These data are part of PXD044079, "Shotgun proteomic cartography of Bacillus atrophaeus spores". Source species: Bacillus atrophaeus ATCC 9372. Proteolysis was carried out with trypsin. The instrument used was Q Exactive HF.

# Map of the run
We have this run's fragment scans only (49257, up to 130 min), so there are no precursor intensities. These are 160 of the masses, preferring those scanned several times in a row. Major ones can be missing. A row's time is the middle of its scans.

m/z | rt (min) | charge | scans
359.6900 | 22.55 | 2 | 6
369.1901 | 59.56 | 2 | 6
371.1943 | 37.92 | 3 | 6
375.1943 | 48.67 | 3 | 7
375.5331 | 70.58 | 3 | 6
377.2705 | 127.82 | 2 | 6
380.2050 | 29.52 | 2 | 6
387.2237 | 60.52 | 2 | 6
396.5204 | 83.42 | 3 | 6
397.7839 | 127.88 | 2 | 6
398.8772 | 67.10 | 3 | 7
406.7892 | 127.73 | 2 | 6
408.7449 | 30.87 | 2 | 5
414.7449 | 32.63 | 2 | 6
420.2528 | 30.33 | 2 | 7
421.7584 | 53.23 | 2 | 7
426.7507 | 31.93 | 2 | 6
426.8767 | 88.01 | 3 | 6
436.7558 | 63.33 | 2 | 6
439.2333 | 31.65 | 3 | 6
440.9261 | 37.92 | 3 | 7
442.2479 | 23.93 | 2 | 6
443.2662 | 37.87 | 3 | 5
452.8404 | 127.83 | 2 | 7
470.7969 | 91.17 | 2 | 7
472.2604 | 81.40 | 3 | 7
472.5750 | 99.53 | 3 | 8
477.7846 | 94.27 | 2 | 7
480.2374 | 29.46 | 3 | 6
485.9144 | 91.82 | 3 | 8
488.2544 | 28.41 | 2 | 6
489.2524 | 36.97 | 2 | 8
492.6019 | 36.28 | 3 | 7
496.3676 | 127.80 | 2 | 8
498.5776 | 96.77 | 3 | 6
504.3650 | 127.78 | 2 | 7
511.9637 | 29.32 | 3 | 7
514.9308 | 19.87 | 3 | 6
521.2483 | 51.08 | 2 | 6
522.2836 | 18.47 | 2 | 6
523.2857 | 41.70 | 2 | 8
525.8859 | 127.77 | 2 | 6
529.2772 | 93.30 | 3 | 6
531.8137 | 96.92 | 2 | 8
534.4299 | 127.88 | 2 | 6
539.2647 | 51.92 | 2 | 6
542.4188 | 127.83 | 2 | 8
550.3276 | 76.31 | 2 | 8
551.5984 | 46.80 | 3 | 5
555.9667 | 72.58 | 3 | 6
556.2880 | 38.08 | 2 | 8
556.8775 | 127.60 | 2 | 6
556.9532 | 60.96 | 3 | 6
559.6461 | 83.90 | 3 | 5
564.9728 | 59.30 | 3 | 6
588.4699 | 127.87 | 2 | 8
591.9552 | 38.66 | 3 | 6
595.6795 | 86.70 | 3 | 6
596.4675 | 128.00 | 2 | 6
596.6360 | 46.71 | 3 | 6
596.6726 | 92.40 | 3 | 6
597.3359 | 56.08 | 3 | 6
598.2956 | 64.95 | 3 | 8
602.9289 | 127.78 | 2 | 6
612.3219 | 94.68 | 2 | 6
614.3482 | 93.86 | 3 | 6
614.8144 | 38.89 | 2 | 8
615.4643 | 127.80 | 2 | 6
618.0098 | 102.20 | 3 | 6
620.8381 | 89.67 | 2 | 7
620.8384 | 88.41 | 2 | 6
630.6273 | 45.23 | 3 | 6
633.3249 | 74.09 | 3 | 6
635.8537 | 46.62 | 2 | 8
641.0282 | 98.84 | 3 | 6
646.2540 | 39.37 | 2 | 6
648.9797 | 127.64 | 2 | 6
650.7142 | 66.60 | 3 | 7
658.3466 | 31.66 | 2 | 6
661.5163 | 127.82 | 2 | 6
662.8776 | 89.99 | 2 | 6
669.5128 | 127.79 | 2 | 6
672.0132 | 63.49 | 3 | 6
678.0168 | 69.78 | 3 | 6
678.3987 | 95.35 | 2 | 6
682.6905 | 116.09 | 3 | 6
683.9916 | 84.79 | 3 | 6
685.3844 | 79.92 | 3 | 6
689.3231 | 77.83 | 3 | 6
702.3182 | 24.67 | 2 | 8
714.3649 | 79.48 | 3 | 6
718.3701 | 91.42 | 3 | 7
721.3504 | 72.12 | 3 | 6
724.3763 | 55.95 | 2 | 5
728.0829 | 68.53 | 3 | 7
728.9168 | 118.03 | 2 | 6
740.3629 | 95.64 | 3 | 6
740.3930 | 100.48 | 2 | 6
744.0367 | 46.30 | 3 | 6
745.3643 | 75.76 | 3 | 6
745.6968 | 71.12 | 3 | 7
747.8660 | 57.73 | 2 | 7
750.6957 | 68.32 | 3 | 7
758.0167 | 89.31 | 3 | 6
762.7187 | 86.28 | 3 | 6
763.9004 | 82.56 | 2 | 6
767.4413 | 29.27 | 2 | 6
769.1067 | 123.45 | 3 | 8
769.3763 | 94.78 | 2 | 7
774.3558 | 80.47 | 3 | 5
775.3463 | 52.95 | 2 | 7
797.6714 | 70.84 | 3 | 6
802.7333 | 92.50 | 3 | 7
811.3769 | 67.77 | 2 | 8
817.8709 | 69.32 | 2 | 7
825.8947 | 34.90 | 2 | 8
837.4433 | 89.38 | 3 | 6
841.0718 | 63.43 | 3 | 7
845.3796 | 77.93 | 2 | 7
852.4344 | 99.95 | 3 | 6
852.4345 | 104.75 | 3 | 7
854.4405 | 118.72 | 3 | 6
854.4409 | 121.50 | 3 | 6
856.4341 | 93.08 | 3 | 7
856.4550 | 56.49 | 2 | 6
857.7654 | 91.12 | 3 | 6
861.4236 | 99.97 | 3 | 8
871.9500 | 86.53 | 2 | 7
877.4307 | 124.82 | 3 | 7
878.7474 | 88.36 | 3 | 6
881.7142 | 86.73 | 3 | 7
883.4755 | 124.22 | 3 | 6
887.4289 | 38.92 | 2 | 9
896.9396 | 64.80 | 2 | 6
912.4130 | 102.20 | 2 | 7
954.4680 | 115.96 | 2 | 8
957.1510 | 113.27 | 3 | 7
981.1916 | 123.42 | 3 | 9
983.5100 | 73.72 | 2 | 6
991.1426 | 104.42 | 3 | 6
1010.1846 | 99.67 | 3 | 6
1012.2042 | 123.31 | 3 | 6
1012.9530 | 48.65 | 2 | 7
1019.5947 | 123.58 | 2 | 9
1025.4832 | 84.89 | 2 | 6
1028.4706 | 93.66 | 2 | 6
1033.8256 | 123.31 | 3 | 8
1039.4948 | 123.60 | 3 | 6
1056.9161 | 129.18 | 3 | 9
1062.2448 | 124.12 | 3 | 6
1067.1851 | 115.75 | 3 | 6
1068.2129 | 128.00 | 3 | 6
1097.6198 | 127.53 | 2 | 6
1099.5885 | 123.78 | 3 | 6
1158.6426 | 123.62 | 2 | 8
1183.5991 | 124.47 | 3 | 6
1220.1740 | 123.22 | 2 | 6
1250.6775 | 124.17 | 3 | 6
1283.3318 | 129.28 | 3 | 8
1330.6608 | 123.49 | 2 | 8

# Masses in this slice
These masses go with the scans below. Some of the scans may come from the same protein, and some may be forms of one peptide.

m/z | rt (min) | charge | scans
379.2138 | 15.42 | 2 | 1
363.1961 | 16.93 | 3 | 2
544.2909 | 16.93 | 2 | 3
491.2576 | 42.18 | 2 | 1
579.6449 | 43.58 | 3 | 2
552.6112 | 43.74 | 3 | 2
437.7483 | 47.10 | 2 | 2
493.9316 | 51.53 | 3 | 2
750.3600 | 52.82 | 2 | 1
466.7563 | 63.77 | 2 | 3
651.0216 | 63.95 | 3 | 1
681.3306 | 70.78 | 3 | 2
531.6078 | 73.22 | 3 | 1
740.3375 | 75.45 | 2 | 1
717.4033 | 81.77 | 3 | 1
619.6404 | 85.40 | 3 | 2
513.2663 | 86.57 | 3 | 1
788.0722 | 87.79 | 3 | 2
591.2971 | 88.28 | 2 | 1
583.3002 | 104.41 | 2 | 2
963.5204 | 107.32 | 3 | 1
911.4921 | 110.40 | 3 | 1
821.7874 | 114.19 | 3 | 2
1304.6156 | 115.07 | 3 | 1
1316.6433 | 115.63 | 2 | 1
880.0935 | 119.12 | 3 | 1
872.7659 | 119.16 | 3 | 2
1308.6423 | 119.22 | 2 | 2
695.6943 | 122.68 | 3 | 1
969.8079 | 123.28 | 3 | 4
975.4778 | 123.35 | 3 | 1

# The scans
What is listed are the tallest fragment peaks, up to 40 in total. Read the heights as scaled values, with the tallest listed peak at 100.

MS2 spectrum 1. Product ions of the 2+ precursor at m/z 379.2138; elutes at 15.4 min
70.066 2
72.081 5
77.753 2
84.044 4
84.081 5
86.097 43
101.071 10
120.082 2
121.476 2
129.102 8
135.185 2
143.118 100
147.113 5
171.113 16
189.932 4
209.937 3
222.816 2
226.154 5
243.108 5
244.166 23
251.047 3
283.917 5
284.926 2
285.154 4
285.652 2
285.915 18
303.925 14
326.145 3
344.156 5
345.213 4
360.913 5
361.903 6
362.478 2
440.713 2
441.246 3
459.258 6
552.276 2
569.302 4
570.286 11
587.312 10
Peak labels: 147.113 = y1 +K | 244.166 = y2 +P | 345.213 = y3 +T | 459.258 = y4 +N | 587.312 = y5 +Q | 171.113 = b2 +GL | 129.102 = y1-H2O | 226.154 = y2-H2O | 441.246 = y4-H2O | 569.302 = y5-H2O | 570.286 = y5-NH3 | 285.154 = y5-H2O(2+) | 285.652 = y5-NH3(2+) | 143.118 = a2 | 243.108 = int QN | 326.145 = int QNT-H2O | 344.156 = int QNT | 70.066 = immonium P | 84.044 = immonium Q-NH3 | 84.081 = immonium K-NH3 | 86.097 = immonium L/I | 101.071 = immonium Q
Best match: GLQNTPK
Est. probability: 99%
Lower-ranked matches: n/a

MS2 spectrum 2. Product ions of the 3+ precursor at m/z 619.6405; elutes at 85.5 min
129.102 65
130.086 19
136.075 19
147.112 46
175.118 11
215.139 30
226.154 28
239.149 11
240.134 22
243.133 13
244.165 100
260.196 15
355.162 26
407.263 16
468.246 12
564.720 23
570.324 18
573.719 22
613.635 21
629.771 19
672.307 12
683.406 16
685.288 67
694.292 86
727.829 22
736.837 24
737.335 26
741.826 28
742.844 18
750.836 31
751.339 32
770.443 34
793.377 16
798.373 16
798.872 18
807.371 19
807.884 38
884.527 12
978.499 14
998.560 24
Peak labels: 147.112 = y1 +K | 244.165 = y2 +P | 751.339 = y13(2+) | 807.884 = y14(2+) +L | 243.133 = b2 +EL | 573.719 = b10(2+) | 694.292 = b12(2+) +IQ | 750.836 = b13(2+) +I | 807.371 = b14(2+) +I | 129.102 = y1-H2O | 130.086 = y1-NH3 | 226.154 = y2-H2O | 742.844 = y13-NH3(2+) | 564.720 = b10-H2O(2+) | 685.288 = b12-H2O(2+) | 741.826 = b13-H2O(2+) | 798.373 = b14-H2O(2+) | 798.872 = b14-NH3(2+) | 215.139 = a2 | 613.635 = parent-H2O(3+)
Best match: ELLEEHNAGDIQIIPK, carrying a calcium ion in place of two protons (+37.947 Da) at an undetermined site
Est. probability: 40%
Lower-ranked matches: n/a

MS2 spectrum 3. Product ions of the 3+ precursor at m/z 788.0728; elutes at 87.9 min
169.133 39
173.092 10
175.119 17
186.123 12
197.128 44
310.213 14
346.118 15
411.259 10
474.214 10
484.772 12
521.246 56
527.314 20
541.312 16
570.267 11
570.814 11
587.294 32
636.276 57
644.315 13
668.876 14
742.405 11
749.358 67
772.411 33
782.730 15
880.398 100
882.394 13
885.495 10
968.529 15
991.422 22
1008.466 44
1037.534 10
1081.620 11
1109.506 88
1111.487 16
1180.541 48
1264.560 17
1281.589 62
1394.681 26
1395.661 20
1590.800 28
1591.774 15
Peak labels: 175.119 = y1 +R | 521.246 = y4 +SMQ | 636.276 = y5 +D | 749.358 = y6 +L | 880.398 = y7 +M | 1008.466 = y8 +Q | 1109.506 = y9 +T | 1180.541 = y10 +A | 1281.589 = y11 +T | 1394.681 = y12 +I | 1590.800 = y14 +PV | 1037.534 = y19(2+) | 474.214 = b4 | 587.294 = b5 +L | 644.315 = b6 +G | 772.411 = b7 +K | 968.529 = b9 +PV | 484.772 = b9(2+) | 1081.620 = b10 +I | 541.312 = b10(2+) | 991.422 = y8-NH3 | 1264.560 = y11-NH3 | 570.267 = b5-NH3 | 668.876 = b13-H2O(2+) | 169.133 = int PV-CO | 173.092 = int TA | 186.123 = int GK | 197.128 = int PV | 310.213 = int PVI | 346.118 = int C(+57.02)NA | 411.259 = int PVIT
Best match: KC(+57.02)NALGKPVITATQMLDSMQR
Est. probability: 99%
Lower-ranked matches: n/a

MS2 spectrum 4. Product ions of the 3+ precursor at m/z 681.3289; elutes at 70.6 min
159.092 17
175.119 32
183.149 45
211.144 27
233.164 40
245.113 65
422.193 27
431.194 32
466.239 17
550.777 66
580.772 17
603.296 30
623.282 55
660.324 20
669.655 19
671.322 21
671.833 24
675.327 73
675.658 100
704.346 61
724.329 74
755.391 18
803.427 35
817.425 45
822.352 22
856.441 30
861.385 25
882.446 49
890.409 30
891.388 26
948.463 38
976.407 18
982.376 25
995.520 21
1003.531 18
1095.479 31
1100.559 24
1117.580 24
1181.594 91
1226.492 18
Peak labels: 175.119 = y1 +R | 623.282 = y5 | 724.329 = y6 +T | 861.385 = y7 +H | 431.194 = y7(2+) | 976.407 = y8 +D | 580.772 = y10(2+) +IA | 882.446 = b7 | 1181.594 = b10 +IAD | 422.193 = y7-H2O(2+) | 675.327 = parent-H2O(3+) | 675.658 = parent-NH3(3+) | 183.149 = int LP-CO | 211.144 = int LP | 159.092 = immonium W
Best match: WAERLPEIADHTSTMER
Est. probability: 90%
Lower-ranked matches: n/a
Probably co-isolated: MRSENFGC(+57.02)LMITHYQR, charge 3, m/z 681.65; its peaks: 466.239 = y3 | 603.296 = y4 | 704.346 = y5 | 817.425 = y6 | 822.352 = b7

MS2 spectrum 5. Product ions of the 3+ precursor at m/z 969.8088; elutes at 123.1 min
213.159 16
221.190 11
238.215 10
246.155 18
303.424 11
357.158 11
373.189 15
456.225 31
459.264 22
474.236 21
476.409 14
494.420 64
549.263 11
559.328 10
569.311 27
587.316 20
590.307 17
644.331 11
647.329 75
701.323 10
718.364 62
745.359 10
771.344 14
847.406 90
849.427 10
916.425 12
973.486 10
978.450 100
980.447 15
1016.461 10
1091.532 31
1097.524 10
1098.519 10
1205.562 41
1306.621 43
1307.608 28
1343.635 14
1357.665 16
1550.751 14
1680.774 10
Peak labels: 246.155 = y2 +AR | 459.264 = y4 +NV | 590.307 = y5 +M | 647.329 = y6 +G | 718.364 = y7 +A | 847.406 = y8 +E | 978.450 = y9 +M | 1091.532 = y10 +L | 1205.562 = y11 +N | 1306.621 = y12 +T | 1550.751 = y14 +ML | 213.159 = b2 +IV | 373.189 = b3 +C(+57.02) | 474.236 = b4 +T | 587.316 = b5 +I | 1357.665 = b13 | 456.225 = b4-H2O | 569.311 = b5-H2O | 1097.524 = b11-H2O | 559.328 = a5 | 1098.519 = b11-H2O isotope
Best match: IVC(+57.02)TIGPASESIEMLTNLMEAGMNVAR
Est. probability: 99%
Lower-ranked matches: n/a

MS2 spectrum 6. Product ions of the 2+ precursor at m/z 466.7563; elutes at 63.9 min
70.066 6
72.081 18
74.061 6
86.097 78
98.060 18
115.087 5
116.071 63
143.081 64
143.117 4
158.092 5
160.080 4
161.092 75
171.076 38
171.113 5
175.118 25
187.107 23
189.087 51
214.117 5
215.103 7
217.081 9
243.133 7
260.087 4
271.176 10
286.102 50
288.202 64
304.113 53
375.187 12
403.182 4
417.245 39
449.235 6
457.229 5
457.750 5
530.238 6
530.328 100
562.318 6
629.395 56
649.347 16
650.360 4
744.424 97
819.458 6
Peak labels: 175.118 = y1 +R | 288.202 = y2 +I | 417.245 = y3 +E | 530.328 = y4 +L | 629.395 = y5 +V | 744.424 = y6 +D | 189.087 = b2 +ST | 304.113 = b3 +D | 403.182 = b4 +V | 158.092 = y1-NH3 | 271.176 = y2-NH3 | 171.076 = b2-H2O | 286.102 = b3-H2O | 161.092 = a2 | 375.187 = a4 | 457.750 = parent-H2O(2+) | 187.107 = int DV-CO | 215.103 = int DV | 217.081 = int TD | 243.133 = int LE | 457.229 = int DVLE | 72.081 = immonium V | 74.061 = immonium T | 86.097 = immonium L/I
Best match: STDVLEIR
Est. probability: 99%
Lower-ranked matches: n/a
Probably co-isolated: LGISLSGTGK, charge 2, m/z 466.77; its peaks: 171.113 = b2 | 449.235 = y5 | 562.318 = y6 | 649.347 = y7 | 819.458 = y9

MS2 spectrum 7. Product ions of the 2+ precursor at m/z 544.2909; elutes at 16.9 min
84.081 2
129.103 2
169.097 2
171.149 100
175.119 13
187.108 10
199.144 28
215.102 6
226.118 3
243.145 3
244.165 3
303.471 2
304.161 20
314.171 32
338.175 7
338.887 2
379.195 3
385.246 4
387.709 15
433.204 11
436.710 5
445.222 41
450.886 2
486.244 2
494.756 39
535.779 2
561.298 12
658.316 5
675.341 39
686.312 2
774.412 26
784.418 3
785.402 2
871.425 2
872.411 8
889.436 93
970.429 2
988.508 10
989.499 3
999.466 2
Peak labels: 175.119 = y1 +R | 304.161 = y2 +E | 433.204 = y3 +E | 561.298 = y4 +K | 675.341 = y5 +N | 338.175 = y5(2+) | 774.412 = y6 +V | 387.709 = y6(2+) | 889.436 = y7 +D | 445.222 = y7(2+) | 988.508 = y8 +V | 494.756 = y8(2+) | 199.144 = b2 +VV | 314.171 = b3 +D | 784.418 = b7 | 658.316 = y5-NH3 | 379.195 = y6-NH3(2+) | 871.425 = y7-H2O | 872.411 = y7-NH3 | 436.710 = y7-NH3(2+) | 486.244 = y8-NH3(2+) | 171.149 = a2 | 535.779 = parent-NH3(2+) | 187.108 = int VD-CO | 215.102 = int VD | 243.145 = int NK | 84.081 = immonium K-NH3
Best match: VVDVNKEER
Est. probability: 99%
Lower-ranked matches: n/a

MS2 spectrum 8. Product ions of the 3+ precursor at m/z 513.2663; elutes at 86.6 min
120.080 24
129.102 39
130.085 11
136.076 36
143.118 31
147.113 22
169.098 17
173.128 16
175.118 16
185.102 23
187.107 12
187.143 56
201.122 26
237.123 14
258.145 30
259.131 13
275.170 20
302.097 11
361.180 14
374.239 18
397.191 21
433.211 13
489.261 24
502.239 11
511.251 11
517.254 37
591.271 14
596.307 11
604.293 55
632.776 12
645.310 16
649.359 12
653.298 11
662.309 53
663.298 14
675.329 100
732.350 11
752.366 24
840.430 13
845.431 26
Peak labels: 147.113 = y1 +K | 275.170 = y2 +Q | 374.239 = y3 +V | 489.261 = y4 +D | 604.293 = y5 +D | 675.329 = y6 +A | 845.431 = y8 +GL | 201.122 = b2 +IS | 129.102 = y1-H2O | 130.085 = y1-NH3 | 258.145 = y2-NH3 | 732.350 = b7-H2O | 173.128 = a2 | 169.098 = int SV-H2O | 187.107 = int SV | 302.097 = int ADD | 136.076 = immonium Y
Best match: ISVTYEGLADDVQK
Est. probability: 90%
Lower-ranked matches: n/a

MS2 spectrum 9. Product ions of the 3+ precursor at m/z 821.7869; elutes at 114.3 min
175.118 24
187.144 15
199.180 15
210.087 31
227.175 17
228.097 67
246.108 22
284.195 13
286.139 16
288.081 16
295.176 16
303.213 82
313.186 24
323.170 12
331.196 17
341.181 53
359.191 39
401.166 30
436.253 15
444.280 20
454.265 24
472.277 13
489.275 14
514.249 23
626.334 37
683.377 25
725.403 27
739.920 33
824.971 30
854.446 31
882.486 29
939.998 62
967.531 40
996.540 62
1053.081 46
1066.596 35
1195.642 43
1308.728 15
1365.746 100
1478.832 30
Peak labels: 175.118 = y1 +R | 303.213 = y2 +K | 489.275 = y4 +AD | 626.334 = y5 +H | 725.403 = y6 +V | 854.446 = y7 +E | 967.531 = y8 +L | 1066.596 = y9 +V | 1195.642 = y10 +E | 1308.728 = y11 +L | 1365.746 = y12 +G | 683.377 = y12(2+) | 1478.832 = y13 +I | 739.920 = y13(2+) | 824.971 = y15(2+) +GL | 882.486 = y16(2+) +D | 939.998 = y17(2+) +D | 996.540 = y18(2+) +L | 1053.081 = y19(2+) +L | 246.108 = b3 +GST | 359.191 = b4 +I | 472.277 = b5 +L | 228.097 = b3-H2O | 341.181 = b4-H2O | 454.265 = b5-H2O | 331.196 = a4 | 444.280 = a5 | 199.180 = int IL-CO | 227.175 = int IL | 284.195 = int GLI | 286.139 = int DGL | 288.081 = int DDG | 401.166 = int LDDG
Best match: GSTILLDDGLIGLEVLEVHADKR
Est. probability: 99%
Lower-ranked matches: n/a

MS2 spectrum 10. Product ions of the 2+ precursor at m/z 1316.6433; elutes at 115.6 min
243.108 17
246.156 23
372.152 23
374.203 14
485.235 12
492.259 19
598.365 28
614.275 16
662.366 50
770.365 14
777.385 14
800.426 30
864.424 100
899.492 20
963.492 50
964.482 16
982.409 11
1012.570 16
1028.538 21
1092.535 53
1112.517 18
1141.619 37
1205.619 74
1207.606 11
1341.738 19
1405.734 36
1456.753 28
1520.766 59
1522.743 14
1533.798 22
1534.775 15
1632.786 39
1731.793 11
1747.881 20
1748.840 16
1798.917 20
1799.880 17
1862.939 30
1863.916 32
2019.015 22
Peak labels: 246.156 = y2 +AR | 492.259 = y4 +M(+15.99)V | 662.366 = y6 +GL | 777.385 = y7 +D | 864.424 = y8 +S | 963.492 = y9 +V | 1092.535 = y10 +E | 1205.619 = y11 +L | 1405.734 = y13 +SI | 1520.766 = y14 +D | 1747.881 = y16 +NI | 2019.015 = y19 +GVD | 485.235 = b4 | 614.275 = b5 +E | 770.365 = b7 +GV | 1112.517 = b10 +DNI | 598.365 = y6-CH4SO | 800.426 = y8-CH4SO | 899.492 = y9-CH4SO | 1028.538 = y10-CH4SO | 1141.619 = y11-CH4SO | 1341.738 = y13-CH4SO | 1798.917 = y17-CH4SO | 982.409 = b9-NH3 | 1522.743 = b14-H2O | 243.108 = int NQ | 372.152 = int ENQ
Best match: IENQEGVDNIDSILEVSDGLM(+15.99)VAR
Est. probability: 99%
Lower-ranked matches: n/a

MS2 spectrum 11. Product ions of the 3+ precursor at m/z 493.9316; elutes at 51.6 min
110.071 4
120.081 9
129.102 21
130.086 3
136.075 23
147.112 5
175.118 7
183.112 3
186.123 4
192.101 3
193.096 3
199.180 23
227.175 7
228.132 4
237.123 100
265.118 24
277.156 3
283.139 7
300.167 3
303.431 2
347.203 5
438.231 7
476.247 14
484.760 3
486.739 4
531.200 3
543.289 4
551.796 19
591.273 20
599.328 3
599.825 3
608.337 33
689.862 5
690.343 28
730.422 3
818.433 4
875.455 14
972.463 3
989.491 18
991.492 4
Peak labels: 175.118 = y1 +R | 347.203 = y3 +AT | 476.247 = y4 +E | 591.273 = y5 +D | 690.343 = y6 +V | 818.433 = y7 +K | 875.455 = y8 +G | 438.231 = y8(2+) | 989.491 = y9 +N | 551.796 = y10(2+) +I | 608.337 = y11(2+) +L | 689.862 = y12(2+) +Y | 265.118 = b2 +TY | 972.463 = y9-NH3 | 486.739 = y9-NH3(2+) | 599.328 = y11-H2O(2+) | 599.825 = y11-NH3(2+) | 237.123 = a2 | 186.123 = int GK | 199.180 = int LI-CO | 227.175 = int LI | 228.132 = int IN | 277.156 = int YL | 300.167 = int NGK | 136.075 = immonium Y
Best match: TYLINGKVDEATR
Est. probability: 99%
Lower-ranked matches: n/a

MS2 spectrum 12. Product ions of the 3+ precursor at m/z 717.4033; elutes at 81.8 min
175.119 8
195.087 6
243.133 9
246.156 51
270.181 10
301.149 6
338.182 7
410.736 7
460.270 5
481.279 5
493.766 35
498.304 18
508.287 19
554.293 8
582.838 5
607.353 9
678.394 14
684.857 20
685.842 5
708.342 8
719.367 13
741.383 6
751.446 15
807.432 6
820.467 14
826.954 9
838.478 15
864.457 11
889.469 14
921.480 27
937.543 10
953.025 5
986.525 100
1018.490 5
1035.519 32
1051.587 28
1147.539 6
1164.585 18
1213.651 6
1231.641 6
Peak labels: 175.119 = y1 +R | 246.156 = y2 +A | 719.367 = y6 | 889.469 = y8 +GI | 986.525 = y9 +P | 493.766 = y9(2+) | 1213.651 = y11 +NL | 826.954 = y16(2+) | 498.304 = b5 | 751.446 = b8 +PGV | 838.478 = b9 +S | 937.543 = b10 +V | 1051.587 = b11 +N | 582.838 = b12(2+) +L | 953.025 = b19(2+) | 301.149 = y5-NH3(2+) | 481.279 = b5-NH3 | 820.467 = b9-H2O | 410.736 = b9-H2O(2+) | 460.270 = b10-H2O(2+) | 554.293 = int PGVSVN
Best match: KGVNVPGVSVNLPGITEKDAR
Est. probability: 99%
Lower-ranked matches: n/a
Probably co-isolated: GVLENGGEAVGLYR, charge 2, m/z 717.37; its peaks: 270.181 = b3 | 338.182 = y2 | 508.287 = y4 | 607.353 = y5 | 678.394 = y6 | 807.432 = y7 | 864.457 = y8 | 921.480 = y9 | 1035.519 = y10

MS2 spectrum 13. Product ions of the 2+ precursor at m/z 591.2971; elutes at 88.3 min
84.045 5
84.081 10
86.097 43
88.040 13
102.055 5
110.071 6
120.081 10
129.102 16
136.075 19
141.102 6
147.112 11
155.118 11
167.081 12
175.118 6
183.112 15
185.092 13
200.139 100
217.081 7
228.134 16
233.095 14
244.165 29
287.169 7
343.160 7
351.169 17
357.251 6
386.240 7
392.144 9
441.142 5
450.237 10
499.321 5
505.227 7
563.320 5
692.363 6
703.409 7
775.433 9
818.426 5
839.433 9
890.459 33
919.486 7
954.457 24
Peak labels: 147.112 = y1 +K | 351.169 = y3 +GM(+15.99) | 450.237 = y4 +V | 563.320 = y5 +I | 692.363 = y6 +E | 839.433 = y7 +F | 954.457 = y8 +D | 228.134 = b2 +NI | 343.160 = b3 +D | 129.102 = y1-H2O | 287.169 = y3-CH4SO | 386.240 = y4-CH4SO | 499.321 = y5-CH4SO | 775.433 = y7-CH4SO | 890.459 = y8-CH4SO | 200.139 = a2 | 392.144 = int DFE | 505.227 = int IDFE | 84.045 = immonium E-H2O | 84.081 = immonium K-NH3 | 86.097 = immonium L/I | 88.040 = immonium D | 102.055 = immonium E | 120.081 = immonium F
Best match: NIDFEIVGM(+15.99)K
Est. probability: 99%
Lower-ranked matches: n/a

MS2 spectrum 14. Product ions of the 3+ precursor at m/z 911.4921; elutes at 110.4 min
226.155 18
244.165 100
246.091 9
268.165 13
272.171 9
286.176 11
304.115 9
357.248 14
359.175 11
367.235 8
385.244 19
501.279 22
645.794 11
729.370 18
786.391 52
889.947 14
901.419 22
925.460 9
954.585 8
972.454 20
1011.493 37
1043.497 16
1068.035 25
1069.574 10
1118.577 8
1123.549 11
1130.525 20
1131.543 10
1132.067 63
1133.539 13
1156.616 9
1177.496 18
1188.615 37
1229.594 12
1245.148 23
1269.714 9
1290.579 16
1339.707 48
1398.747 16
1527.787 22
Peak labels: 244.165 = y2 +PK | 357.248 = y3 +I | 304.115 = b3 +STD | 1156.616 = b10 | 1269.714 = b11 +L | 1398.747 = b12 +E | 1527.787 = b13 +E | 889.947 = b15(2+) +HN | 925.460 = b16(2+) +A | 1011.493 = b18(2+) +GD | 1068.035 = b19(2+) +I | 1132.067 = b20(2+) +Q | 1188.615 = b21(2+) +I | 1245.148 = b22(2+) +I | 226.155 = y2-H2O | 1123.549 = b20-NH3(2+)
Best match: STDVLEIRELLEEHNAGDIQIIPK
Est. probability: 90%
Lower-ranked matches: n/a

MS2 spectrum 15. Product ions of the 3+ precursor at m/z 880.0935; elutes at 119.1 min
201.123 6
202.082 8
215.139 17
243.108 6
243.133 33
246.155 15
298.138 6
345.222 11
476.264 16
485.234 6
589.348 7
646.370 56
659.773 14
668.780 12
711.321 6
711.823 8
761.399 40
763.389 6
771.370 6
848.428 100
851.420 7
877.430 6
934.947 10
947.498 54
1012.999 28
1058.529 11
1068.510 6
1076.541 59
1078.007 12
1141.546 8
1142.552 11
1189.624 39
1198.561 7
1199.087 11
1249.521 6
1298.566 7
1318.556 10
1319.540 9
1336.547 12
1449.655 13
Peak labels: 246.155 = y2 +AR | 345.222 = y3 +V | 476.264 = y4 +M | 589.348 = y5 +L | 646.370 = y6 +G | 761.399 = y7 +D | 848.428 = y8 +S | 947.498 = y9 +V | 1076.541 = y10 +E | 1189.624 = y11 +L | 877.430 = y16(2+) | 934.947 = y17(2+) +D | 1012.999 = y19(2+) +GV | 1141.546 = y21(2+) +QE | 1198.561 = y22(2+) +N | 243.133 = b2 +IE | 485.234 = b4 +NQ | 1249.521 = b11 | 1336.547 = b12 +S | 1449.655 = b13 +I | 1058.529 = y10-H2O | 1068.510 = y20-H2O(2+) | 1318.556 = b12-H2O | 1319.540 = b12-NH3 | 215.139 = a2 | 201.123 = int SI | 243.108 = int NQ
Best match: IENQEGVDNIDSILEVSDGLMVAR and a sodium ion in place of a proton (+21.982 Da), position not fixed by the fragments
Est. probability: 90%
Lower-ranked matches: n/a

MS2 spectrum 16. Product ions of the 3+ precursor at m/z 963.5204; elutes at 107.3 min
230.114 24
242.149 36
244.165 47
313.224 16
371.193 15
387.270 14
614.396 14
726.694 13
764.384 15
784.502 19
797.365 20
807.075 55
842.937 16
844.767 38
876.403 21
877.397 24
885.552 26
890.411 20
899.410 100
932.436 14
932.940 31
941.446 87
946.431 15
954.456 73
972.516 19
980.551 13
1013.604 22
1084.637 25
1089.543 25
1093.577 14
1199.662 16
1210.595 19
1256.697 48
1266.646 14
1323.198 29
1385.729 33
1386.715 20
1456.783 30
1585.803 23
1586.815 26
Compared with scan 14, the neutral mass is about 156.08 Da heavier. Shared peaks include that scan's y2. Moved by the same mass, divided by the ion's charge: that scan's b18(2+) to 1089.543 (b19(2+) here), b21(2+) to 1266.646 (b22(2+) here), b22(2+) to 1323.198 (b23(2+) here).
Peak labels: 244.165 = y2 +PK | 1089.543 = b19(2+) | 1266.646 = b22(2+) +IQI | 1323.198 = b23(2+) +I
Best match: RSTDVLEIRELLEEHNAGDIQIIPK
Est. probability: 60%
Lower-ranked matches: n/a
Probably co-isolated: VAAVEAEGDAQTGINIVLR, charge 2, m/z 963.52; its peaks: 242.149 = b3 | 387.270 = y3 | 614.396 = y5 | 784.502 = y7 | 885.552 = y8 | 1013.604 = y9 | 1256.697 = y12 | 1385.729 = y13 | 1456.783 = y14

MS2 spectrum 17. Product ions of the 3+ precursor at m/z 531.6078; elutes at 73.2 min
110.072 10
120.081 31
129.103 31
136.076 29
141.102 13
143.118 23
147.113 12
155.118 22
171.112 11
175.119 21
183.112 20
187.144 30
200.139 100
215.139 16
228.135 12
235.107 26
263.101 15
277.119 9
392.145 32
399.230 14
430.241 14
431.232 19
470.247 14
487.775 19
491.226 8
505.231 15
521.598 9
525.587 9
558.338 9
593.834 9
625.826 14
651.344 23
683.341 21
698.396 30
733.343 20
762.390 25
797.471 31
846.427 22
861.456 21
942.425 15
Relative to scan 13, the neutral mass is about 411.22 Da heavier. Shared peaks include scan 13's b2. Moved by the same mass: scan 13's y1 to 558.338 (y5 here), y3 to 762.390 (y7 here), y4 to 861.456 (y8 here).
Peak labels: 175.119 = y1 +R | 430.241 = y4 +GTP | 558.338 = y5 +K | 762.390 = y7 +GM(+15.99) | 861.456 = y8 +V | 431.232 = y8(2+) | 487.775 = y9(2+) +I | 625.826 = y11(2+) +FE | 683.341 = y12(2+) +D | 228.135 = b2 +NI | 698.396 = y7-CH4SO | 399.230 = y8-CH4SO(2+) | 593.834 = y11-CH4SO(2+) | 651.344 = y12-CH4SO(2+) | 200.139 = a2 | 392.145 = int DFE | 505.231 = int IDFE | 120.081 = immonium F
Best match: NIDFEIVGM(+15.99)KGTPR
Est. probability: 99%
Lower-ranked matches: n/a

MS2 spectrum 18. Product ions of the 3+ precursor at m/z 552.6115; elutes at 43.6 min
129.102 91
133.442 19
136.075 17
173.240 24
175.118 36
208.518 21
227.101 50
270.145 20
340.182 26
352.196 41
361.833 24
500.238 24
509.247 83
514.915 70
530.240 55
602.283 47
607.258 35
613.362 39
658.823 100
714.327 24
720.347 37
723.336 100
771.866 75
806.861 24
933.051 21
Peak labels: 175.118 = y1 +R | 509.247 = y8(2+) | 602.283 = y10(2+) +AD | 658.823 = y11(2+) +I | 723.336 = y12(2+) +E | 771.866 = y13(2+) +P | 514.915 = y13(3+) | 340.182 = b3 +LPE | 500.238 = y8-H2O(2+) | 714.327 = y12-H2O(2+) | 227.101 = int PE
Best match: LPEIADHTSTMERR
Est. probability: 90%
Lower-ranked matches: n/a

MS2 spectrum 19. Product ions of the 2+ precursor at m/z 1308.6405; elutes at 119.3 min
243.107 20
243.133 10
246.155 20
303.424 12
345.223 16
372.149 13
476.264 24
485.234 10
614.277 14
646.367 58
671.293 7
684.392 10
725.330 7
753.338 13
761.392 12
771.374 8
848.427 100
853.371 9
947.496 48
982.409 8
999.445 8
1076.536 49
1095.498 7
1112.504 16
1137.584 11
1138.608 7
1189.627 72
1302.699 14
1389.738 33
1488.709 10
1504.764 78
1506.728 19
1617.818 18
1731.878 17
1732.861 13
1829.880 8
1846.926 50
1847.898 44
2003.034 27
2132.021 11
Relative to scan 10, the neutral mass is about 16.01 Da lighter. The peaks in common include scan 10's b4, b5 and y2. Shifted by that mass: scan 10's y4 to 476.264, y6 to 646.367, y7 to 761.392, y8 to 848.427, y9 to 947.496.
Peak labels: 246.155 = y2 +AR | 345.223 = y3 +V | 476.264 = y4 +M | 646.367 = y6 +GL | 761.392 = y7 +D | 848.427 = y8 +S | 947.496 = y9 +V | 1076.536 = y10 +E | 1189.627 = y11 +L | 1302.699 = y12 +I | 1389.738 = y13 +S | 1504.764 = y14 +D | 1731.878 = y16 +NI | 1846.926 = y17 +D | 243.133 = b2 +IE | 485.234 = b4 +NQ | 614.277 = b5 +E | 671.293 = b6 +G | 999.445 = b9 +VDN | 1829.880 = y17-NH3 | 753.338 = b7-NH3 | 982.409 = b9-NH3 | 1095.498 = b10-NH3 | 243.107 = int NQ | 372.149 = int ENQ
Best match: IENQEGVDNIDSILEVSDGLMVAR
Est. probability: 99%
Lower-ranked matches: n/a

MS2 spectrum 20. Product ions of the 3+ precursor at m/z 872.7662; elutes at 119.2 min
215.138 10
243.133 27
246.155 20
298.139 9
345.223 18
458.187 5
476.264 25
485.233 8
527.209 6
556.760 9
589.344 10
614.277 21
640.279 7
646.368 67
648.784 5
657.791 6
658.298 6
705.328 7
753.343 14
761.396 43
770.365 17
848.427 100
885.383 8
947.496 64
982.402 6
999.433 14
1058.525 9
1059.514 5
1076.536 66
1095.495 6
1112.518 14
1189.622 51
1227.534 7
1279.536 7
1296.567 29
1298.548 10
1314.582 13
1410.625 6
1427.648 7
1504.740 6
Same neutral mass as scan 19, in a different charge state and at about the same time. The peaks in common include scan 19's y3, y4, y6, y7, y8, y9, y10 and y11.
Peak labels: 246.155 = y2 +AR | 345.223 = y3 +V | 476.264 = y4 +M | 589.344 = y5 +L | 646.368 = y6 +G | 761.396 = y7 +D | 848.427 = y8 +S | 947.496 = y9 +V | 1076.536 = y10 +E | 1189.622 = y11 +L | 243.133 = b2 +IE | 485.233 = b4 +NQ | 614.277 = b5 +E | 770.365 = b7 +GV | 885.383 = b8 +D | 999.433 = b9 +N | 1112.518 = b10 +I | 1227.534 = b11 +D | 1314.582 = b12 +S | 1427.648 = b13 +I | 1058.525 = y10-H2O | 1059.514 = y10-NH3 | 753.343 = b7-NH3 | 982.402 = b9-NH3 | 1095.495 = b10-NH3 | 1296.567 = b12-H2O | 1410.625 = b13-NH3 | 215.138 = a2 | 458.187 = int DNID
Best match: IENQEGVDNIDSILEVSDGLMVAR
Est. probability: 99%
Lower-ranked matches: n/a

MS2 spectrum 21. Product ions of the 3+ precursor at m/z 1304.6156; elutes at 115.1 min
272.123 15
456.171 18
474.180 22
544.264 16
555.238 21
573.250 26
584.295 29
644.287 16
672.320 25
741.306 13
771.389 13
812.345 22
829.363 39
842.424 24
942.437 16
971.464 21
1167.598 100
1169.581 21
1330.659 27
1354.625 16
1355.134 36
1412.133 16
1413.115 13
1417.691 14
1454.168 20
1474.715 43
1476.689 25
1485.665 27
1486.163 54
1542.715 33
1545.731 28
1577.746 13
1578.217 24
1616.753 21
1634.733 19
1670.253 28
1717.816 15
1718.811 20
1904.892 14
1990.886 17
Peak labels: 544.264 = y4 | 672.320 = y5 +Q | 771.389 = y6 +V | 842.424 = y7 +A | 971.464 = y8 +E | 1167.598 = y10 +PV | 584.295 = y10(2+) | 1330.659 = y11 +Y | 1417.691 = y12 +S | 1474.715 = y13 +G | 1545.731 = y14 +A | 1616.753 = y15 +A | 1717.816 = y16 +T | 1354.625 = y26(2+) | 1412.133 = y27(2+) +D | 1485.665 = y28(2+) +F | 1577.746 = y30(2+) +AI | 1634.733 = y31(2+) +N | 1670.253 = y32(2+) +A | 272.123 = b3 +AEA | 474.180 = b5 +SD | 573.250 = b6 +V | 644.287 = b7 +A | 829.363 = b9 +NA | 942.437 = b10 +I | 1476.689 = y28-H2O(2+) | 456.171 = b5-H2O | 555.238 = b6-H2O | 741.306 = b8-NH3 | 812.345 = b9-NH3 | 1904.892 = b19-NH3 | 1990.886 = b20-H2O | 1355.134 = y26(2+) isotope | 1486.163 = y28(2+) isotope | 1718.811 = y16 isotope
Best match: AEASDVANAIFDGTDAIM(+15.99)LSGETAAGSYPVEAVQTMHR
Est. probability: 90%
Lower-ranked matches: n/a

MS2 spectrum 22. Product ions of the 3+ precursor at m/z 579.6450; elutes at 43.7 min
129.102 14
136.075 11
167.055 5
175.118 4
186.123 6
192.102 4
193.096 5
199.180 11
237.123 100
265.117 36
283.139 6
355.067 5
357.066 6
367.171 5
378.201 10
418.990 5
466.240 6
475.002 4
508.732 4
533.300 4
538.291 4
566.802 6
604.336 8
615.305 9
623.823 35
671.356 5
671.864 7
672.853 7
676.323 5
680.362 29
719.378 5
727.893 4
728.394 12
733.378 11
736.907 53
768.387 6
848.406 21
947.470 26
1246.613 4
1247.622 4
Relative to scan 11, this peptide measures about 257.14 Da heavier. Recurring here: scan 11's b2. Shifted by that mass, divided by the ion's charge: that scan's y3 to 604.336 (y5 here), y4 to 733.378 (y6 here), y5 to 848.406 (y7 here), y6 to 947.470 (y8 here), y8(2+) to 566.802 (y10(2+) here).
Peak labels: 533.300 = y4 | 604.336 = y5 +A | 733.378 = y6 +E | 848.406 = y7 +D | 947.470 = y8 +V | 538.291 = y9(2+) +K | 566.802 = y10(2+) +G | 623.823 = y11(2+) +N | 680.362 = y12(2+) +I | 736.907 = y13(2+) +L | 265.117 = b2 +TY | 378.201 = b3 +L | 129.102 = y1-H2O | 615.305 = y11-NH3(2+) | 671.356 = y12-H2O(2+) | 671.864 = y12-NH3(2+) | 727.893 = y13-H2O(2+) | 728.394 = y13-NH3(2+) | 237.123 = a2 | 186.123 = int GK | 136.075 = immonium Y
Best match: TYLINGKVDEATREK
Est. probability: 99%
Lower-ranked matches: n/a

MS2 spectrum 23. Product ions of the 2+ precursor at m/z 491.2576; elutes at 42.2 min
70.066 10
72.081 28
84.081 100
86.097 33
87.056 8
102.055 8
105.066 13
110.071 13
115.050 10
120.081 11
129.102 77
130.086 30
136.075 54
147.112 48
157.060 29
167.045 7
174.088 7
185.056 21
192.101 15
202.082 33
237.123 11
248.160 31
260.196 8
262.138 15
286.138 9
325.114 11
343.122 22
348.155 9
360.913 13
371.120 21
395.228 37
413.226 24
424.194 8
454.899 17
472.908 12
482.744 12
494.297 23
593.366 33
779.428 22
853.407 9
Peak labels: 147.112 = y1 +K | 248.160 = y2 +T | 395.228 = y3 +F | 494.297 = y4 +V | 593.366 = y5 +V | 779.428 = y7 +GE | 202.082 = b2 +SN | 129.102 = y1-H2O | 130.086 = y1-NH3 | 185.056 = b2-NH3 | 371.120 = b4-NH3 | 174.088 = a2 | 286.138 = int GEV | 72.081 = immonium V | 84.081 = immonium K-NH3 | 87.056 = immonium N | 102.055 = immonium E | 120.081 = immonium F
Best match: SNGEVVFTK with an M+1 precursor
Est. probability: 90%
Lower-ranked matches: n/a

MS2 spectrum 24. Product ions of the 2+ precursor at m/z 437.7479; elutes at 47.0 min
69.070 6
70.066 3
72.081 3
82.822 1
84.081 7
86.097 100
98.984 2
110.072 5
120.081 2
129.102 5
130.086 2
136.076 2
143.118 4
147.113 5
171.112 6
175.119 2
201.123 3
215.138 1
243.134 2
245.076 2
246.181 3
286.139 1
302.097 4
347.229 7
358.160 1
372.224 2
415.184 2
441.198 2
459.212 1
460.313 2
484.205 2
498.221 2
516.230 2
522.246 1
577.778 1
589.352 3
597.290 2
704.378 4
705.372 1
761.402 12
Peak labels: 147.113 = y1 +K | 246.181 = y2 +V | 347.229 = y3 +T | 460.313 = y4 +I | 589.352 = y5 +E | 704.378 = y6 +D | 761.402 = y7 +G | 171.112 = b2 +IG | 286.139 = b3 +D | 415.184 = b4 +E | 129.102 = y1-H2O | 130.086 = y1-NH3 | 143.118 = a2 | 201.123 = int TV | 215.138 = int IT | 243.134 = int EI | 245.076 = int DE | 302.097 = int GDE | 358.160 = int DEI | 72.081 = immonium V | 84.081 = immonium K-NH3 | 86.097 = immonium L/I
Best match: IGDEITVK
Est. probability: 99%
Lower-ranked matches: n/a

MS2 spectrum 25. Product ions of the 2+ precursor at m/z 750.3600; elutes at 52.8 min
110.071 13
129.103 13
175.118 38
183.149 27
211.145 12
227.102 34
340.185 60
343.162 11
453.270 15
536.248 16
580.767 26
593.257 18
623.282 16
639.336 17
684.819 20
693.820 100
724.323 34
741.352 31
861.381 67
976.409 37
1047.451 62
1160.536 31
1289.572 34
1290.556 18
Against scan 18, this peptide measures about 156.11 Da lighter. Shared peaks include that scan's b3 and y1. Shifted by that mass, divided by the ion's charge: scan 18's y11(2+) to 580.767 (y10(2+) here), y13(2+) to 693.820 (y12(2+) here).
Peak labels: 175.118 = y1 +R | 536.248 = y4 +TME | 623.282 = y5 +S | 724.323 = y6 +T | 861.381 = y7 +H | 976.409 = y8 +D | 1047.451 = y9 +A | 1160.536 = y10 +I | 580.767 = y10(2+) | 1289.572 = y11 +E | 693.820 = y12(2+) +P | 211.145 = b2 +LP | 340.185 = b3 +E | 453.270 = b4 +I | 639.336 = b6 +AD | 684.819 = y12-H2O(2+) | 183.149 = a2 | 741.352 = parent-H2O(2+) | 227.102 = int PE | 110.071 = immonium H
Best match: LPEIADHTSTMER
Est. probability: 99%
Lower-ranked matches: n/a

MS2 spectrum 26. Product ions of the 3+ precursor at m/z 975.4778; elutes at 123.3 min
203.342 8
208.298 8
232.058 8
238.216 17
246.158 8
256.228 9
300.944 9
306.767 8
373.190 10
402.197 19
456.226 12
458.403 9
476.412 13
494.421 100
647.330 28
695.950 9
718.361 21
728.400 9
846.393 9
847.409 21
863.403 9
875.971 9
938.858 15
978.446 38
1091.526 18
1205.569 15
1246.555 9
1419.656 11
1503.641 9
Peak labels: 246.158 = y2 +AR | 647.330 = y6 | 718.361 = y7 +A | 847.409 = y8 +E | 978.446 = y9 +M | 1091.526 = y10 +L | 1205.569 = y11 +N | 373.190 = b3 +IVC(+57.02) | 456.226 = b4-H2O
Best match: IVC(+57.02)TIGPASESIEM(+15.99)LTNLMEAGMNVAR with an M+1 precursor
Est. probability: 90%
Lower-ranked matches: n/a

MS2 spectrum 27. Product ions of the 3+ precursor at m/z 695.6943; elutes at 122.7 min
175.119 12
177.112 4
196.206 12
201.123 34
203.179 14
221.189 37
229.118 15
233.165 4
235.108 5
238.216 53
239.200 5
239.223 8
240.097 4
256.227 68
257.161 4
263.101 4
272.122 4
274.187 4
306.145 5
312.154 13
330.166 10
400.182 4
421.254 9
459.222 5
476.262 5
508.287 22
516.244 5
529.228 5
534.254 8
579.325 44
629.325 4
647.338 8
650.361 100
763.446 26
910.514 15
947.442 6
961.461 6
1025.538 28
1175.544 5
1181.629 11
Peak labels: 175.119 = y1 +R | 274.187 = y2 +V | 421.254 = y3 +F | 508.287 = y4 +S | 579.325 = y5 +A | 650.361 = y6 +A | 763.446 = y7 +I | 910.514 = y8 +F | 1025.538 = y9 +D | 1181.629 = y11 +GV | 229.118 = b2 +DI | 330.166 = b3 +T | 534.254 = b5 +FG | 647.338 = b6 +I | 961.461 = b9 +EQG | 257.161 = y2-NH3 | 312.154 = b3-H2O | 459.222 = b4-H2O | 516.244 = b5-H2O | 629.325 = b6-H2O | 201.123 = a2 | 235.108 = int SF | 263.101 = int DF | 272.122 = int GVD | 306.145 = int TFG | 400.182 = int QGVD
Best match: DITFGIEQGVDFIAASFVR
Est. probability: 99%
Lower-ranked matches: n/a

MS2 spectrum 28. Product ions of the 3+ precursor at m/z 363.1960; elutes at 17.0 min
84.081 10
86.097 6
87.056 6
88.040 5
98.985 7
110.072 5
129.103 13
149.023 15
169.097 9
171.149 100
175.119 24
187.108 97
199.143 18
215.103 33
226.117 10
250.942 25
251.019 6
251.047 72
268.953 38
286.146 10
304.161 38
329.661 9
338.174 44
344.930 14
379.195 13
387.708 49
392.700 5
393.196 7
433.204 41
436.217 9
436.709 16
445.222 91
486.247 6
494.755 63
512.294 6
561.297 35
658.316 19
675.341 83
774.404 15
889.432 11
The same neutral mass as scan 7, at another charge and at about the same time. Recurring here: that scan's y4, y5, y5(2+), y6, y6(2+), y7, y7(2+) and y8(2+).
Peak labels: 175.119 = y1 +R | 304.161 = y2 +E | 433.204 = y3 +E | 561.297 = y4 +K | 675.341 = y5 +N | 338.174 = y5(2+) | 774.404 = y6 +V | 387.708 = y6(2+) | 889.432 = y7 +D | 445.222 = y7(2+) | 494.755 = y8(2+) +V | 199.143 = b2 +VV | 658.316 = y5-NH3 | 329.661 = y5-NH3(2+) | 379.195 = y6-NH3(2+) | 436.217 = y7-H2O(2+) | 436.709 = y7-NH3(2+) | 486.247 = y8-NH3(2+) | 171.149 = a2 | 187.108 = int VD-CO | 215.103 = int VD | 84.081 = immonium K-NH3 | 87.056 = immonium N | 88.040 = immonium D
Best match: VVDVNKEER
Est. probability: 99%
Lower-ranked matches: n/a

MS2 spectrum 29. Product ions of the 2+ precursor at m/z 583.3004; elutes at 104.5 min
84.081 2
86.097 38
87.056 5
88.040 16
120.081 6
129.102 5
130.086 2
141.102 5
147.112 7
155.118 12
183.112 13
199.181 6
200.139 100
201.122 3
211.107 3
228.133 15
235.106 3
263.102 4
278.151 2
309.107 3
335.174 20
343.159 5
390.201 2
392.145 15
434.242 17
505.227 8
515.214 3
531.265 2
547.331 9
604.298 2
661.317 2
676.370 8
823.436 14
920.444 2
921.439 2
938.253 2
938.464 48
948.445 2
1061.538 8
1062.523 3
Compared with scan 13, this peptide measures about 15.99 Da lighter. Recurring here: scan 13's b2, b3 and y1. Moved by the same mass: scan 13's y3 to 335.174, y4 to 434.242, y5 to 547.331, y6 to 676.370, y7 to 823.436.
Peak labels: 147.112 = y1 +K | 278.151 = y2 +M | 335.174 = y3 +G | 434.242 = y4 +V | 547.331 = y5 +I | 676.370 = y6 +E | 823.436 = y7 +F | 938.464 = y8 +D | 228.133 = b2 +NI | 343.159 = b3 +D | 129.102 = y1-H2O | 130.086 = y1-NH3 | 920.444 = y8-H2O | 921.439 = y8-NH3 | 211.107 = b2-NH3 | 87.056 = a1 | 200.139 = a2 | 235.106 = int DF-CO | 263.102 = int DF | 390.201 = int FEI | 392.145 = int DFE | 505.227 = int IDFE | 84.081 = immonium K-NH3 | 86.097 = immonium L/I | 88.040 = immonium D | 120.081 = immonium F
Best match: NIDFEIVGMK
Est. probability: 99%
Lower-ranked matches: n/a

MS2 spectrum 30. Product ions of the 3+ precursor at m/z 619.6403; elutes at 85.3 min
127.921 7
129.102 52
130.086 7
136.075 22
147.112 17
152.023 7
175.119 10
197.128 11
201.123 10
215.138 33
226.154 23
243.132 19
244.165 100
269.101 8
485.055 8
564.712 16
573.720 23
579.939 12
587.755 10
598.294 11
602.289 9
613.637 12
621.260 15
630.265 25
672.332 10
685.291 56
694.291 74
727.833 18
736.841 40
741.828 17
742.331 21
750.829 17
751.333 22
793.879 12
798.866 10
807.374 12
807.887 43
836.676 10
Peak labels: 147.112 = y1 +K | 244.165 = y2 +P | 807.887 = y14(2+) | 243.132 = b2 +EL | 573.720 = b10(2+) | 630.265 = b11(2+) +I | 694.291 = b12(2+) +Q | 750.829 = b13(2+) +I | 807.374 = b14(2+) +I | 129.102 = y1-H2O | 130.086 = y1-NH3 | 226.154 = y2-H2O | 564.712 = b10-H2O(2+) | 621.260 = b11-H2O(2+) | 685.291 = b12-H2O(2+) | 741.828 = b13-H2O(2+) | 798.866 = b14-NH3(2+) | 215.138 = a2 | 613.637 = parent-H2O(3+) | 742.331 = b13-H2O(2+) isotope | 751.333 = b13(2+) isotope
Best match: ELLEEHNAGDIQIIPK with a calcium ion in place of two protons (+37.947 Da) (unlocalised)
Est. probability: 40%
Lower-ranked matches: n/a

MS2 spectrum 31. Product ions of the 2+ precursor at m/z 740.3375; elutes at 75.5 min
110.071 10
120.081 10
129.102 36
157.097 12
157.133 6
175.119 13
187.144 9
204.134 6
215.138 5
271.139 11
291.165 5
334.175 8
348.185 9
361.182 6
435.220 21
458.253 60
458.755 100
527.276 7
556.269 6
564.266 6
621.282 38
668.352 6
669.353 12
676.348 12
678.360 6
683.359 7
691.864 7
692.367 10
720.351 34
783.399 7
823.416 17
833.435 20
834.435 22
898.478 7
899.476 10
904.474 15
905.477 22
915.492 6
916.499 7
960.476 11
Peak labels: 175.119 = y1 +R | 361.182 = y3 +GE | 676.348 = y6 +AMI | 823.416 = y7 +F | 960.476 = y8 +H | 110.071 = immonium H | 120.081 = immonium F
Best match: FDEQHFAMIGER
Est. probability: 90%
Lower-ranked matches: n/a

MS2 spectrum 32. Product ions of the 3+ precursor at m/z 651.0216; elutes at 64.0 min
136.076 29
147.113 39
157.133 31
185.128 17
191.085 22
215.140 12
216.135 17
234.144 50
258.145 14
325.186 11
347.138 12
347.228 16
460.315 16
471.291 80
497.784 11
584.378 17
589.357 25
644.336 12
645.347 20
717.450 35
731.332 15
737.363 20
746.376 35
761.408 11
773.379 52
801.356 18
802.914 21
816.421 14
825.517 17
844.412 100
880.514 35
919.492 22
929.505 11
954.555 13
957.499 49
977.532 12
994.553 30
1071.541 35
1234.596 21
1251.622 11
Peak labels: 147.113 = y1 +K | 234.144 = y2 +S | 347.228 = y3 +L | 460.315 = y4 +I | 589.357 = y5 +E | 717.450 = y6 +K | 880.514 = y7 +Y | 994.553 = y8 +N | 497.784 = y8(2+) | 919.492 = y16(2+) | 185.128 = b2 +IA | 644.336 = b6 | 773.379 = b7 +E | 844.412 = b8 +A | 957.499 = b9 +L | 1071.541 = b10 +N | 1234.596 = b11 +Y | 746.376 = b13(2+) +KE | 802.914 = b14(2+) +I | 216.135 = y2-H2O | 977.532 = y8-NH3 | 737.363 = b13-H2O(2+) | 157.133 = a2 | 816.421 = a8 | 929.505 = a9 | 645.347 = parent-NH3(3+) | 258.145 = int KE | 136.076 = immonium Y
Best match: IASRSEEALNYKEILSK
Est. probability: 99%
Lower-ranked matches: n/a
Probably co-isolated: M(+15.99)AQELQIPVQK, charge 2, m/z 650.85; its peaks: 347.138 = b3 | 471.291 = y4 | 584.378 = y5 | 825.517 = y7 | 954.555 = y8

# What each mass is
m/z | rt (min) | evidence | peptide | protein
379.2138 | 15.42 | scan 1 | GLQNTPK | rnr
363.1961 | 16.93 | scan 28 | VVDVNKEER | rnr
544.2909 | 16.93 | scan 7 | VVDVNKEER | rnr
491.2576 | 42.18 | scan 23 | SNGEVVFTK with an M+1 precursor | mltG
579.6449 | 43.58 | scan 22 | TYLINGKVDEATREK | rnr
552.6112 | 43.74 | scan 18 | LPEIADHTSTMERR | rnr
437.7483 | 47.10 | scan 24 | IGDEITVK | rnr
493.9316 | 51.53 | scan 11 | TYLINGKVDEATR | rnr
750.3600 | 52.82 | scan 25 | LPEIADHTSTMER | rnr
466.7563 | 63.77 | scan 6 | STDVLEIR | Pyruvate kinase (A0ABM5M011)
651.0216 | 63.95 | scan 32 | IASRSEEALNYKEILSK | Pyruvate kinase (A0ABM5M011)
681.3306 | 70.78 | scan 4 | WAERLPEIADHTSTMER | rnr
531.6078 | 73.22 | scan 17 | NIDFEIVGM(+15.99)KGTPR | rnr
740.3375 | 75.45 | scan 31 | FDEQHFAMIGER | rnr
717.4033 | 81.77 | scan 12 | KGVNVPGVSVNLPGITEKDAR | Pyruvate kinase (A0ABM5M011)
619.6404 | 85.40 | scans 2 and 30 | ELLEEHNAGDIQIIPK plus a calcium ion in place of two protons (+37.947 Da), site not determined (only a guess) | Pyruvate kinase (A0ABM5M011), if the peptide is right
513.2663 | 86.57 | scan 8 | ISVTYEGLADDVQK | Pyruvate kinase (A0ABM5M011)
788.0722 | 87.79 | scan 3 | KC(+57.02)NALGKPVITATQMLDSMQR | Pyruvate kinase (A0ABM5M011)
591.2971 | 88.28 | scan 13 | NIDFEIVGM(+15.99)K | rnr
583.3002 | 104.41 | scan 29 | NIDFEIVGMK | rnr
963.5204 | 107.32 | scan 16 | RSTDVLEIRELLEEHNAGDIQIIPK (uncertain) | Pyruvate kinase (A0ABM5M011), if the peptide is right
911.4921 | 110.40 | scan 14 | STDVLEIRELLEEHNAGDIQIIPK | Pyruvate kinase (A0ABM5M011)
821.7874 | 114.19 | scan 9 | GSTILLDDGLIGLEVLEVHADKR | Pyruvate kinase (A0ABM5M011)
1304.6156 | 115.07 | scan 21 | AEASDVANAIFDGTDAIM(+15.99)LSGETAAGSYPVEAVQTMHR | Pyruvate kinase (A0ABM5M011)
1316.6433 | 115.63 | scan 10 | IENQEGVDNIDSILEVSDGLM(+15.99)VAR | Pyruvate kinase (A0ABM5M011)
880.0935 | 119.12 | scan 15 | IENQEGVDNIDSILEVSDGLMVAR + a sodium ion in place of a proton (+21.982 Da) (site open) | Pyruvate kinase (A0ABM5M011)
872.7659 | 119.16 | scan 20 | IENQEGVDNIDSILEVSDGLMVAR | Pyruvate kinase (A0ABM5M011)
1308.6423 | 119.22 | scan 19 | IENQEGVDNIDSILEVSDGLMVAR | Pyruvate kinase (A0ABM5M011)
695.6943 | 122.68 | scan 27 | DITFGIEQGVDFIAASFVR | Pyruvate kinase (A0ABM5M011)
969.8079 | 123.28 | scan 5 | IVC(+57.02)TIGPASESIEMLTNLMEAGMNVAR | Pyruvate kinase (A0ABM5M011)
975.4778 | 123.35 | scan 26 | IVC(+57.02)TIGPASESIEM(+15.99)LTNLMEAGMNVAR with an M+1 precursor | Pyruvate kinase (A0ABM5M011)

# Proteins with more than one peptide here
- Scans 1, 4, 7, 11, 13, 17, 18, 22, 24, 25, 28, 29 and 31: 11 peptides of Ribonuclease R (rnr, A0ABM5M0Y5). These scans cover residues 574-606, 667-678, 685-715 and 766-772 of its 779 residues.
- Scans 3, 5, 6, 8, 9, 10, 12, 14, 15, 19, 20, 21, 26, 27 and 32: 11 peptides of Pyruvate kinase (BATR1942_12375, A0ABM5M011). These scans cover residues 6-32, 104-140, 156-195, 197-244, 266-286 and 293-347 of its 585 residues. Scans 2, 16 and 30 may belong here too.